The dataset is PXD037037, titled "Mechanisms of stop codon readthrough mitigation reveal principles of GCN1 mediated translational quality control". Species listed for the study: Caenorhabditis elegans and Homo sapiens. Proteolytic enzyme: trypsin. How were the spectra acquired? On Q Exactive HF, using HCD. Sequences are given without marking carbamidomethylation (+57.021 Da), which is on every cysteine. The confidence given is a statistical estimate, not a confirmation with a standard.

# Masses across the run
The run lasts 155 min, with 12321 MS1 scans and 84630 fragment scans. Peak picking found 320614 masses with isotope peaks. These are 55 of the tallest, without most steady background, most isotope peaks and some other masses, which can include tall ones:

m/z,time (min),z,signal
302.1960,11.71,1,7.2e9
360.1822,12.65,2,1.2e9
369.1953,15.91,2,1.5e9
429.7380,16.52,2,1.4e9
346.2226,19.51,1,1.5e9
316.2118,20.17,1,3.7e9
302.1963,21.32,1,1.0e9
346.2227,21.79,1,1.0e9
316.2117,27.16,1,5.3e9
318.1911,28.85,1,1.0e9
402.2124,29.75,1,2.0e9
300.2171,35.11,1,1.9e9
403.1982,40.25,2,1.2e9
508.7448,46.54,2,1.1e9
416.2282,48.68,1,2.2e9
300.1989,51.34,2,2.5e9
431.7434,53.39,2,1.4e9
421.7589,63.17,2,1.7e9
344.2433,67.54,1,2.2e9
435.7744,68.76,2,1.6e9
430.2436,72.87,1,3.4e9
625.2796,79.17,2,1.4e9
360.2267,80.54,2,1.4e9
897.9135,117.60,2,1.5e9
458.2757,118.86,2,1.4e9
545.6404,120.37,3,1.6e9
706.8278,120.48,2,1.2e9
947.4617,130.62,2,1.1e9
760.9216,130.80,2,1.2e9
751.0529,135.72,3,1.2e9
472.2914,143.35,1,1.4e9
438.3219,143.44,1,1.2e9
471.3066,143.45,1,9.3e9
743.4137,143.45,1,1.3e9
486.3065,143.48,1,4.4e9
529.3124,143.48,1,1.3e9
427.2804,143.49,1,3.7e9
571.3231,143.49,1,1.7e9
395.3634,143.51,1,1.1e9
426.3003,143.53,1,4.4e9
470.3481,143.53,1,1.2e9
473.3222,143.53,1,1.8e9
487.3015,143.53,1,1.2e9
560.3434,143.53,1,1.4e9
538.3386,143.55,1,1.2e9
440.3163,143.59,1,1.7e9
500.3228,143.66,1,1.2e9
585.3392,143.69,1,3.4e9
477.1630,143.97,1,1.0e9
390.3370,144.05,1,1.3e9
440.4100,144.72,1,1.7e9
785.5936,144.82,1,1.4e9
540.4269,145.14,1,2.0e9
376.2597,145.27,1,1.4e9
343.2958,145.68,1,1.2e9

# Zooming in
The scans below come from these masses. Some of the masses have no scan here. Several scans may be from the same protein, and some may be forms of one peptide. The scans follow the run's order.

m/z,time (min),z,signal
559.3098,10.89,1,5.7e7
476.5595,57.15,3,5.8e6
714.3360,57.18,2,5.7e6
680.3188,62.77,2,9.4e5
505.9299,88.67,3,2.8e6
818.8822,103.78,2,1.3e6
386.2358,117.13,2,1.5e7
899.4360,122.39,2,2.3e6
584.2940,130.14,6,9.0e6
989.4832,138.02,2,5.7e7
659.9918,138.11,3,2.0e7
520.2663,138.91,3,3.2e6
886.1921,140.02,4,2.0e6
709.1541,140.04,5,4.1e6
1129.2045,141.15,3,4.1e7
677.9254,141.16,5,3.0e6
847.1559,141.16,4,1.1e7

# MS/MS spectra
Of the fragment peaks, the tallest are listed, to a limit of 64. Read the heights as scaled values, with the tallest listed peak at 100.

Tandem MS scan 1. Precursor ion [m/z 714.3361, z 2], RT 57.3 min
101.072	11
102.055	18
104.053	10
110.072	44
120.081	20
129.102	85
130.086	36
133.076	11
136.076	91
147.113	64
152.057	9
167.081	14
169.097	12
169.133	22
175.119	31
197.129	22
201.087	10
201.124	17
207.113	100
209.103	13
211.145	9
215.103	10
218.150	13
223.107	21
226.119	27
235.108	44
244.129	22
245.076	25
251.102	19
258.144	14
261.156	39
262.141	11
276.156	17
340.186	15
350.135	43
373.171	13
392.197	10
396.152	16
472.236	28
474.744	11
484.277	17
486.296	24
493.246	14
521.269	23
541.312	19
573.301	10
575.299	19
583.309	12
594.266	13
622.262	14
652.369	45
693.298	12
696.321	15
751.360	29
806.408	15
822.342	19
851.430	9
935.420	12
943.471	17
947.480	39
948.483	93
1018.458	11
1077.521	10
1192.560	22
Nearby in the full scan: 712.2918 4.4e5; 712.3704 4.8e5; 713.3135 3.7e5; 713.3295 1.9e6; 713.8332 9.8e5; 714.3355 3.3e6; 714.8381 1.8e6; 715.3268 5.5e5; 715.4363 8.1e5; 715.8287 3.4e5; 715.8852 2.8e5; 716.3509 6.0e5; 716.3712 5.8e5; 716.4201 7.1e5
Fragment ions: 102.055 (imm. E), 104.053 (imm. M), 110.072 (imm. H), 129.102 (y1-H2O+), 130.086 (y1-NH3+), 136.076 (imm. Y), 147.113 (y1+), 223.107 (a2+), 244.129 (y2-NH3+), 251.102 (b2+), 261.156 (y2+), 392.197 (y3+), 396.152 (b3-H2O+), 472.236 (y8++), 493.246 (y4+), 594.266 (a5+), 622.262 (b5+), 693.298 (b6+), 806.408 (y7+), 822.342 (b7+), 935.420 (b8+), 943.471 (y8+), 1018.458 (b9-H2O+)
Top candidate: YSYAHAEITMNK
Posterior probability: 99%
From: NADH dehydrogenase [ubiquinone] flavoprotein 3, mitochondrial (nduv-3, Q95XG6)

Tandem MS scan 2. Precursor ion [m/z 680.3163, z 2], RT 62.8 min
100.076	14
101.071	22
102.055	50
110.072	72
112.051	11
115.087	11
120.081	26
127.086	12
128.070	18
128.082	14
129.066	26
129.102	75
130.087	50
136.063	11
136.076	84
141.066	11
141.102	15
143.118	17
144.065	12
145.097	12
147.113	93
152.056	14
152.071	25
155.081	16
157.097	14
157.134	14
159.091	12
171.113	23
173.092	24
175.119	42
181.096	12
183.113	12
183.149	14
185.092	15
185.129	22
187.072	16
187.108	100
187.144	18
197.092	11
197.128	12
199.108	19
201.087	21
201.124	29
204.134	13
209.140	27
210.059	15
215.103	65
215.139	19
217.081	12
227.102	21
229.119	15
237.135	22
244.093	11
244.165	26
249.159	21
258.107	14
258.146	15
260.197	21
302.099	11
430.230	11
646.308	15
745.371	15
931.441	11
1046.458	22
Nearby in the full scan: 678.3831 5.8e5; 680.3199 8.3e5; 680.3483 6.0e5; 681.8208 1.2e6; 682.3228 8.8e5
Fragment ions: 102.055 (imm. E), 129.102 (y1-H2O+), 130.087 (y1-NH3+), 147.113 (y1+), 187.108 (a2+), 197.092 (b2-H2O+), 215.103 (b2+), 244.165 (y2+), 302.099 (int DGE), 430.230 (y4+), 646.308 (y6+), 745.371 (y7+), 931.441 (y9+), 1046.458 (y10+)
Top candidate: DVVDGEVTDDAPK
Posterior probability: 99%
From: Translocon-associated protein subunit alpha (trap-1, Q95XT5)

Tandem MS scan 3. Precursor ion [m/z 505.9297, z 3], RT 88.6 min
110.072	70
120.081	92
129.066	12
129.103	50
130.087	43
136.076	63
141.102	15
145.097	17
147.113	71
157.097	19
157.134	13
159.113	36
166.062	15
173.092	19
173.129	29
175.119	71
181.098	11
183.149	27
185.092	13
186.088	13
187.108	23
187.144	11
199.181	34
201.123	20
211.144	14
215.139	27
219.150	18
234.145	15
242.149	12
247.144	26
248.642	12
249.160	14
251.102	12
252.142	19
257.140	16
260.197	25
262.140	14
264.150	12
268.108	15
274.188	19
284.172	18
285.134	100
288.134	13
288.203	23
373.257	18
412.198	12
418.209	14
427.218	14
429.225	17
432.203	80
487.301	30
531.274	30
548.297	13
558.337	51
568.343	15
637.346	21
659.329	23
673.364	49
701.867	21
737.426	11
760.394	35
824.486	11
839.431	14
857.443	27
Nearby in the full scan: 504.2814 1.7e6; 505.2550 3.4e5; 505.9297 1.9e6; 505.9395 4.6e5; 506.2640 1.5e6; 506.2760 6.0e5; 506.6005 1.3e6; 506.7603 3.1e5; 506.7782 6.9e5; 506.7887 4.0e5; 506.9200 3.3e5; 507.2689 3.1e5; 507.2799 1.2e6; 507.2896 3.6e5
Fragment ions: 110.072 (imm. H), 120.081 (imm. F), 157.097 (int PS-CO), 175.119 (y1+), 185.092 (int PS), 186.088 (int AN), 219.150 (int FV-CO), 247.144 (int FV), 257.140 (a2+), 274.188 (y2+), 285.134 (b2+), 373.257 (y3+), 429.225 (y8++), 432.203 (b3+), 487.301 (y4+), 531.274 (b4+), 558.337 (y5+), 659.329 (b5+), 673.364 (y6+), 760.394 (y7+), 839.431 (y8-H2O+), 857.443 (y8+)
Top candidate: FHFVQPSDANVVR
Posterior probability: 99%
From: Translocon-associated protein subunit alpha (trap-1, Q95XT5)

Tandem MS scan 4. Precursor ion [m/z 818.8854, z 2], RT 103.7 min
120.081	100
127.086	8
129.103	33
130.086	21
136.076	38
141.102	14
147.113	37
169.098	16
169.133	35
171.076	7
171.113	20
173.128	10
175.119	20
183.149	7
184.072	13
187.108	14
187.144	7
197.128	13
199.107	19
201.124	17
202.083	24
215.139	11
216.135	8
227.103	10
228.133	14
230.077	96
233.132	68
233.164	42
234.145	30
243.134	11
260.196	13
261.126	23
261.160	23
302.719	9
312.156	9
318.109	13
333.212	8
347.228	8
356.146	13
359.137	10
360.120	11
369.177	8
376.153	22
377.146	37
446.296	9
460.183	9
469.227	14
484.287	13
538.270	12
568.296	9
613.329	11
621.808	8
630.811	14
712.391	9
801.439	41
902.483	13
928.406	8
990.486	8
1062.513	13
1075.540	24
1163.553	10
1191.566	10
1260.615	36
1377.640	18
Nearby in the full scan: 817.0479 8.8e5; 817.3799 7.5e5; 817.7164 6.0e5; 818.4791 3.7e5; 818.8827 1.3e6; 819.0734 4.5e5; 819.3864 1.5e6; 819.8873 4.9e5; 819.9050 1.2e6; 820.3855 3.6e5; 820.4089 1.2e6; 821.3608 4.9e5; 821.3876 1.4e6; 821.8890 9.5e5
Fragment ions: 120.081 (imm. F), 129.103 (y1-H2O+), 130.086 (y1-NH3+), 147.113 (y1+), 169.098 (int VS-H2O), 171.113 (int PT-CO), 187.108 (int VS), 199.107 (int PT), 202.083 (a2+), 215.139 (int EL-CO), 216.135 (y2-H2O+), 227.103 (int PE), 230.077 (b2+), 234.145 (y2+), 243.134 (int EL), 333.212 (y3+), 356.146 (int PEE), 359.137 (b3-H2O+), 360.120 (b3-NH3+), 377.146 (b3+), 446.296 (y4+), 460.183 (int PTCT), 469.227 (int PEEL), 568.296 (int PEELV), 621.808 (y11-H2O++), 630.811 (y11++), 801.439 (y7+), 902.483 (y8+), 1062.513 (y9+), 1163.553 (y10+), 1260.615 (y11+)
Top candidate: NDFPTCTPEELVSK
Posterior probability: 99%
From: TASPase homolog (tasp-1, G5EF83)

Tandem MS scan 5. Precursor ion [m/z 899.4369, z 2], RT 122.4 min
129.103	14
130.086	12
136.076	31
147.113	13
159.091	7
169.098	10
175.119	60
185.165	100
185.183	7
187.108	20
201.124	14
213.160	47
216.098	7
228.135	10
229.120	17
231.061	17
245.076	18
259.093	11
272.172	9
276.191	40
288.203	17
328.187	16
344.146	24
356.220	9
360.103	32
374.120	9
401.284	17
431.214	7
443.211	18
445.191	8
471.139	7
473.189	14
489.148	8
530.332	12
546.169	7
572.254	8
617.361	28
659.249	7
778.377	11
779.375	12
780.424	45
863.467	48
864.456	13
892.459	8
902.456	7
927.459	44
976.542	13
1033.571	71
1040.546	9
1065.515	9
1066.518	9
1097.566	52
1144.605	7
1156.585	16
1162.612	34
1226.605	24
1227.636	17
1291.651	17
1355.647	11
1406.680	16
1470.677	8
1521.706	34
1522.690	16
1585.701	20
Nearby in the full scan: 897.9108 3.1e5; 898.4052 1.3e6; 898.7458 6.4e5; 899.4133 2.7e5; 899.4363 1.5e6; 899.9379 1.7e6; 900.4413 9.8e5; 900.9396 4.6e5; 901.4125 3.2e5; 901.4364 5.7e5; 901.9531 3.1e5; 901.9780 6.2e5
Fragment ions: 136.076 (imm. Y), 175.119 (y1+), 185.165 (a2+), 201.124 (int LD-CO), 213.160 (b2+), 229.120 (int LD), 231.061 (int DD), 245.076 (int DE), 259.093 (int EE), 288.203 (y2+), 328.187 (b3+), 344.146 (int LDD), 356.220 (int EII), 360.103 (int DDE), 374.120 (int DEE), 401.284 (y3+), 443.211 (b4+), 473.189 (int LDDE), 489.148 (int DDEE), 530.332 (y4+), 572.254 (b5+), 617.361 (y5+), 780.424 (y6+), 863.467 (y7-CH4SO+), 927.459 (y7+), 976.542 (y8-CH4SO+), 1033.571 (y9-CH4SO+), 1040.546 (y8+), 1097.566 (y9+), 1162.612 (y10-CH4SO+), 1226.605 (y10+), 1291.651 (y11-CH4SO+), 1355.647 (y11+), 1406.680 (y12-CH4SO+), 1470.677 (y12+), 1521.706 (y13-CH4SO+), 1585.701 (y13+)
Top candidate: VLDDEEGIM[Oxidation]YSEIIR
Posterior probability: 99%
From: TASPase homolog (tasp-1, G5EF83)

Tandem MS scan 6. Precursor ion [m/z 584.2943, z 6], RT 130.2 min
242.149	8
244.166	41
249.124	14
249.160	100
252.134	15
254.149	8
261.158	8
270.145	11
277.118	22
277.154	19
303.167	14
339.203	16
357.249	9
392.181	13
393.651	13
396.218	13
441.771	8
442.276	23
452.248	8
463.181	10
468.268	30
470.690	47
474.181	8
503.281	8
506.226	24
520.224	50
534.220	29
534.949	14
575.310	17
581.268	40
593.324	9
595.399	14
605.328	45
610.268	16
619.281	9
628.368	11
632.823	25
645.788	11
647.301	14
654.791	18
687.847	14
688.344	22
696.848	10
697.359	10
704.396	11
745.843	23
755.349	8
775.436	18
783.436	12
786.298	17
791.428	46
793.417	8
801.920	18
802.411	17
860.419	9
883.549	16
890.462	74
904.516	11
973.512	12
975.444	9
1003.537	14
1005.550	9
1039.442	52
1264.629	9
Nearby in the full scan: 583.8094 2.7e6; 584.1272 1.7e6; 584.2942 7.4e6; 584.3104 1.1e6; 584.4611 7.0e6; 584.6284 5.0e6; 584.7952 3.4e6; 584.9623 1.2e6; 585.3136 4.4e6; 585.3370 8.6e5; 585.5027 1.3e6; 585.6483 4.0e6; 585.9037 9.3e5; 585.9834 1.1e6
Fragment ions: 242.149 (int LQ), 249.124 (int FE-CO), 252.134 (int PTA-H2O), 254.149 (int PGV), 261.158 (int IF), 270.145 (int PTA), 277.118 (int FE), 303.167 (y5++), 339.203 (int PLQ), 393.651 (b6++), 396.218 (y7++), 452.248 (int PGVPT), 468.268 (y4+), 470.690 (b8++), 503.281 (y9++), 520.224 (b9++), 534.949 (y15+++), 575.310 (y11++), 605.328 (y5+), 610.268 (b11-H2O++), 619.281 (b11++), 632.823 (y12++), 645.788 (b12-H2O++), 654.791 (b12++), 687.847 (y13-H2O++), 688.344 (y13-NH3++), 696.848 (y13++), 704.396 (y6+), 745.843 (b14-H2O++), 786.298 (b6+), 791.428 (y7+), 793.417 (y15-NH3++), 801.920 (y15++), 904.516 (y8+), 975.444 (b9-CH4SO+), 1005.550 (y9+), 1039.442 (b9+), 1264.629 (y12+)
Top candidate: M[Oxidation]HSYHNPGVPTALSIFEPLQDGSTISVHGHVR with an M+1 precursor
Posterior probability: 80%
From: Galectin (lec-10, G5EBV4), if the peptide is right

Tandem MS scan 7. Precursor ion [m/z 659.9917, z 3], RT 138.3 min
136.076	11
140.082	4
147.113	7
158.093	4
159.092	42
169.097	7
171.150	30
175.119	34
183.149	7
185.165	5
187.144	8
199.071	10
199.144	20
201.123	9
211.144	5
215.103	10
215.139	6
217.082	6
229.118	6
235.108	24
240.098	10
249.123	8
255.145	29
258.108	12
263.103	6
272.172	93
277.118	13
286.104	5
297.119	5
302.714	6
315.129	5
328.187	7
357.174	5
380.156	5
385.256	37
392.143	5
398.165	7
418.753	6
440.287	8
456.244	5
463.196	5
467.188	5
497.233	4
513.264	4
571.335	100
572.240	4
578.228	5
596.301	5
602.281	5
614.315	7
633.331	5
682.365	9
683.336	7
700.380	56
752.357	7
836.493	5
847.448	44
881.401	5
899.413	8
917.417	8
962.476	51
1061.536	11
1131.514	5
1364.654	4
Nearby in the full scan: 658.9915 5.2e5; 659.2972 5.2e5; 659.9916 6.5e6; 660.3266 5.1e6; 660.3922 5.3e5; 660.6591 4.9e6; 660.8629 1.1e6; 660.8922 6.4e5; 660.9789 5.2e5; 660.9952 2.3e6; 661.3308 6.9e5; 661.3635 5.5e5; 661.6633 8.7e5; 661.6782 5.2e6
Fragment ions: 158.093 (y1-NH3+), 159.092 (imm. W), 171.150 (a2+), 175.119 (y1+), 183.149 (int IP-CO), 199.071 (int SE-H2O), 199.144 (b2+), 201.123 (int VE-CO), 211.144 (int IP), 215.103 (int VD), 217.082 (int SE), 229.118 (int VE), 235.108 (int DF-CO), 240.098 (int EQ-H2O), 249.123 (int FE-CO), 255.145 (y2-NH3+), 258.108 (int EQ), 263.103 (int DF), 272.172 (y2+), 277.118 (int FE), 297.119 (int EQG-H2O), 315.129 (int EQG), 328.187 (b3+), 385.256 (y3+), 392.143 (int DFE), 456.244 (b4+), 463.196 (int FEW), 513.264 (b5+), 571.335 (y4+), 578.228 (int DFEW), 596.301 (b6-H2O+), 614.315 (b6+), 682.365 (y5-H2O+), 683.336 (b7-H2O+), 700.380 (y5+), 847.448 (y6+), 881.401 (y15-H2O++), 899.413 (b9-H2O+), 917.417 (b9+), 962.476 (y7+), 1061.536 (y8+), 1131.514 (b11+), 1364.654 (y11+)
Top candidate: VVEQGTSSEVDFEWIPR
Posterior probability: 99%
From: Translocon-associated protein subunit alpha (trap-1, Q95XT5)

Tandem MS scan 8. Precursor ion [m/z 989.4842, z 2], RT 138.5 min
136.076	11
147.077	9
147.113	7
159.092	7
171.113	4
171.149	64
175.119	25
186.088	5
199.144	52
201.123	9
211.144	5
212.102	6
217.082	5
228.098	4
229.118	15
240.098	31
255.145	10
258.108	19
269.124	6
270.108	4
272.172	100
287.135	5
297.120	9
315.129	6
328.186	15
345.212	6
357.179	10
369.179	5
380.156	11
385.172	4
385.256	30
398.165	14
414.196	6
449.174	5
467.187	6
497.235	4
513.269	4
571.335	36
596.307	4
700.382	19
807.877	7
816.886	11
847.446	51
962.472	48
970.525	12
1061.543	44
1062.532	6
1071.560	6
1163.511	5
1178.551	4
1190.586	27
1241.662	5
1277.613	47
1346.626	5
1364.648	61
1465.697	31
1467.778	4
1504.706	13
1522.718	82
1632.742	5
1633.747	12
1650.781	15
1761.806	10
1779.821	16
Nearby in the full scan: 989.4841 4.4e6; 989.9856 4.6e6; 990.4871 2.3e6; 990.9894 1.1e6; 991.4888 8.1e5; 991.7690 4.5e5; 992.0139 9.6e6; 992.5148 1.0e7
The same neutral mass as scan 7, at another charge and at about the same time. Recurring here: scan 7's y2+, y3+, y4+, y5+, y6+, y7+, y8+ and y11+.
Fragment ions: 159.092 (imm. W), 171.149 (a2+), 175.119 (y1+), 186.088 (int QG), 199.144 (b2+), 201.123 (int VE-CO), 211.144 (int IP), 217.082 (int SE), 229.118 (int VE), 240.098 (int EQ-H2O), 255.145 (y2-NH3+), 258.108 (int EQ), 269.124 (int QGT-H2O), 272.172 (y2+), 287.135 (int QGT), 297.120 (int EQG-H2O), 315.129 (int EQG), 328.186 (b3+), 357.179 (int VEQ), 385.256 (y3+), 414.196 (int VEQG), 513.269 (b5+), 571.335 (y4+), 596.307 (b6-H2O+), 700.382 (y5+), 816.886 (y14-H2O++), 847.446 (y6+), 962.472 (y7+), 1061.543 (y8+), 1190.586 (y9+), 1277.613 (y10+), 1346.626 (y11-H2O+), 1364.648 (y11+), 1465.697 (y12+), 1504.706 (y13-H2O+), 1522.718 (y13+), 1633.747 (y14-NH3+), 1650.781 (y14+), 1761.806 (y15-H2O+), 1779.821 (y15+)
Top candidate: VVEQGTSSEVDFEWIPR
Posterior probability: 99%
From: Translocon-associated protein subunit alpha (trap-1, Q95XT5)

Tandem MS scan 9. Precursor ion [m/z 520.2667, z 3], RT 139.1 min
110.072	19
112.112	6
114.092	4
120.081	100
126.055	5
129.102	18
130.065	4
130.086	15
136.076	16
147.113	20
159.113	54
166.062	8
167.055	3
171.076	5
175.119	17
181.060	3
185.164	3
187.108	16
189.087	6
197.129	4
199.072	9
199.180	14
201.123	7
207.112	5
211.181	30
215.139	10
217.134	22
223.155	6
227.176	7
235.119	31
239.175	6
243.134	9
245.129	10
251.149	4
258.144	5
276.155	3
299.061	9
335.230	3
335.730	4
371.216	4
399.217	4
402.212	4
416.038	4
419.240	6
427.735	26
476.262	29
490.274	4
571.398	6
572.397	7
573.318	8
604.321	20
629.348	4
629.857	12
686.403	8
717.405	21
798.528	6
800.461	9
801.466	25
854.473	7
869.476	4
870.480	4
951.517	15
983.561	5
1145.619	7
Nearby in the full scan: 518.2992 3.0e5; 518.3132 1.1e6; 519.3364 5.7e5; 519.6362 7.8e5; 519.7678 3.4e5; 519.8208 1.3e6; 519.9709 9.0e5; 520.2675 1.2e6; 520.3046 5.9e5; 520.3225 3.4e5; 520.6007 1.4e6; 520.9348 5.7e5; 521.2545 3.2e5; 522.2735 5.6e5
Fragment ions: 110.072 (imm. H), 120.081 (imm. F), 175.119 (y1+), 189.087 (a2+), 199.072 (b2-H2O+), 399.217 (y10+++), 402.212 (y3-NH3+), 419.240 (y3+), 427.735 (y7++), 476.262 (y8++), 490.274 (y4+), 604.321 (y5+), 717.405 (y6+), 951.517 (y8+)
Top candidate: ESFPFPHINAPFR
Posterior probability: 99%
From: ELM2 domain-containing protein (CELE_T07F8.4, P91437)

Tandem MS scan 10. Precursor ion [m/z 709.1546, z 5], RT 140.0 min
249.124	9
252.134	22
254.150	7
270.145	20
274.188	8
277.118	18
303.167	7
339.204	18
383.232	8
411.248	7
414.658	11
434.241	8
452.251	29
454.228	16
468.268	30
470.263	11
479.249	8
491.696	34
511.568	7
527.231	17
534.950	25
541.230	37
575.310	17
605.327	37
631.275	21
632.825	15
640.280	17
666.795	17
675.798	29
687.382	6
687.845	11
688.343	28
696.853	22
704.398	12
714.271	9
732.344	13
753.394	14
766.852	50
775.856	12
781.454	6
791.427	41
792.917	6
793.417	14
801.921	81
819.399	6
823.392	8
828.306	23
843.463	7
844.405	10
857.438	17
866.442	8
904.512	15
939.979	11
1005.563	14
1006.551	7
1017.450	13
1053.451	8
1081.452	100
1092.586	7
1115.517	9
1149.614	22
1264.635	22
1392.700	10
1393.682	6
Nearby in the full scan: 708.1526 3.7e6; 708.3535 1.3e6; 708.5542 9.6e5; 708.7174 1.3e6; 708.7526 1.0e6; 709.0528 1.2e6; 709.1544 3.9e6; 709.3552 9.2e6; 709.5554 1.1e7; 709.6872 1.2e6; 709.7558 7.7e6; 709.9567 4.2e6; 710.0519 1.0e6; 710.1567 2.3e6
Fragment ions: 249.124 (int FE-CO), 252.134 (int PTA-H2O), 254.150 (int PGV), 270.145 (int PTA), 274.188 (y2+), 277.118 (int FE), 303.167 (y5++), 339.204 (int PLQ), 383.232 (int PTAL), 411.248 (y3+), 414.658 (b6++), 452.251 (int PGVPT), 454.228 (int PLQD), 468.268 (y4+), 470.263 (int PTALS), 491.696 (b8++), 534.950 (y15+++), 541.230 (b9++), 575.310 (y11++), 605.327 (y5+), 631.275 (b11-H2O++), 632.825 (y12++), 640.280 (b11++), 666.795 (b12-H2O++), 675.798 (b12++), 687.845 (y13-H2O++), 688.343 (y13-NH3++), 696.853 (y13++), 704.398 (y6+), 714.271 (b5+), 732.344 (b13++), 753.394 (y14++), 766.852 (b14-H2O++), 775.856 (b14++), 791.427 (y7+), 792.917 (y15-H2O++), 801.921 (y15++), 823.392 (b15-H2O++), 828.306 (b6+), 857.438 (y16-H2O++), 866.442 (y16++), 904.512 (y8+), 939.979 (y17++), 1005.563 (y9+), 1017.450 (b9-CH4SO+), 1053.451 (a9+), 1081.452 (b9+), 1092.586 (y10+), 1149.614 (y11+), 1264.635 (y12+), 1392.700 (y13+)
Top candidate: [Acetyl]-M[Oxidation]HSYHNPGVPTALSIFEPLQDGSTISVHGHVR
Posterior probability: 99%
From: Galectin (lec-10, G5EBV4)

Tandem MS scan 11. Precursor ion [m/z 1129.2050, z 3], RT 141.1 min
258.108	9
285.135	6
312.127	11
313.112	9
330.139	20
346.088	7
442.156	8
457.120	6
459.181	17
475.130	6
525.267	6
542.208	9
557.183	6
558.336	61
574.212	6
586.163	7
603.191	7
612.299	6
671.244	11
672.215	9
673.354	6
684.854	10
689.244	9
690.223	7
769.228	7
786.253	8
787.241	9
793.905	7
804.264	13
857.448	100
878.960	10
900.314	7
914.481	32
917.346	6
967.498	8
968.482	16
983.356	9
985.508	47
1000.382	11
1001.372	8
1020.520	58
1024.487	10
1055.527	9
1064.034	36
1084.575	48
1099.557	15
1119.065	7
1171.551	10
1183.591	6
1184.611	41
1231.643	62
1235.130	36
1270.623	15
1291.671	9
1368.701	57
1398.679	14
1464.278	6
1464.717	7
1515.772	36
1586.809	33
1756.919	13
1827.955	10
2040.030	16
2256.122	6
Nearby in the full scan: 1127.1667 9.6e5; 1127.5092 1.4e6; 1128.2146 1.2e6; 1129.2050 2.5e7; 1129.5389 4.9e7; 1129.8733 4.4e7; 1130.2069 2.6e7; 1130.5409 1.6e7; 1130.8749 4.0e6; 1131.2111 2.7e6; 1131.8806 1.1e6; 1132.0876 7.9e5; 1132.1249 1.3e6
Fragment ions: 258.108 (int QE), 285.135 (int FH), 312.127 (b3-H2O+), 313.112 (b3-NH3+), 330.139 (b3+), 346.088 (int DDD), 442.156 (b4-NH3+), 459.181 (b4+), 475.130 (int EDDD), 525.267 (int PDAGLA), 557.183 (b5-NH3+), 558.336 (y5+), 574.212 (b5+), 672.215 (b6-NH3+), 684.854 (y12++), 689.244 (b6+), 786.253 (b7-H2O+), 787.241 (b7-NH3+), 793.905 (y14++), 804.264 (b7+), 857.448 (y8+), 878.960 (y16++), 900.314 (b8-NH3+), 914.481 (y17++), 917.346 (b8+), 967.498 (y9-H2O+), 968.482 (y9-NH3+), 985.508 (y9+), 1000.382 (b9-H2O+), 1001.372 (b9-NH3+), 1020.520 (y19++), 1055.527 (y20-NH3++), 1064.034 (y20++), 1084.575 (y10+), 1099.557 (y21++), 1119.065 (y22-H2O++), 1184.611 (y23++), 1231.643 (y11+), 1235.130 (y24++), 1291.671 (y25++), 1368.701 (y12+), 1515.772 (y13+), 1586.809 (y14+), 1756.919 (y16+), 1827.955 (y17+), 2040.030 (y19+)
Top candidate: NSQEDDDLTIGASPDAGLAFHFVQPSDANVVR
Posterior probability: 99%
From: Translocon-associated protein subunit alpha (trap-1, Q95XT5)

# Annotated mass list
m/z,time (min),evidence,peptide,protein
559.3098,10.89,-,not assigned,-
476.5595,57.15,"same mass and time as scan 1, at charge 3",YSYAHAEITMNK,nduv-3
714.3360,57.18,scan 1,YSYAHAEITMNK,nduv-3
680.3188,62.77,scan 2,DVVDGEVTDDAPK,trap-1
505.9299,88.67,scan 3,FHFVQPSDANVVR,trap-1
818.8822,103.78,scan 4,NDFPTCTPEELVSK,tasp-1
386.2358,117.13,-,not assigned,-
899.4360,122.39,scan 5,VLDDEEGIM[Oxidation]YSEIIR,tasp-1
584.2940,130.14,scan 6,M[Oxidation]HSYHNPGVPTALSIFEPLQDGSTISVHGHVR with an M+1 precursor (uncertain),"lec-10, if the peptide is right"
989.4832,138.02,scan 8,VVEQGTSSEVDFEWIPR,trap-1
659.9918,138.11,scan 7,VVEQGTSSEVDFEWIPR,trap-1
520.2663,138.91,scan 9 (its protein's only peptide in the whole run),ESFPFPHINAPFR,ELM2 domain-containing protein (P91437) (rests on one peptide)
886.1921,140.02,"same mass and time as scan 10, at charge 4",[Acetyl]-M[Oxidation]HSYHNPGVPTALSIFEPLQDGSTISVHGHVR,lec-10
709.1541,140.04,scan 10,[Acetyl]-M[Oxidation]HSYHNPGVPTALSIFEPLQDGSTISVHGHVR,lec-10
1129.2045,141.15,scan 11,NSQEDDDLTIGASPDAGLAFHFVQPSDANVVR,trap-1
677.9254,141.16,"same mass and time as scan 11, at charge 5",NSQEDDDLTIGASPDAGLAFHFVQPSDANVVR,trap-1
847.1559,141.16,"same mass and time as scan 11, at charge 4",NSQEDDDLTIGASPDAGLAFHFVQPSDANVVR,trap-1

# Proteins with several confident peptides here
- Scans 2, 3, 7, 8 and 11: 4 peptides of Translocon-associated protein subunit alpha (trap-1, Q95XT5). These scans cover residues 21-65 and 215-231 of its 257 residues.
- Scans 4 and 5: 2 peptides of TASPase homolog (tasp-1, G5EF83). These scans cover residues 123-136 and 241-255 of its 331 residues.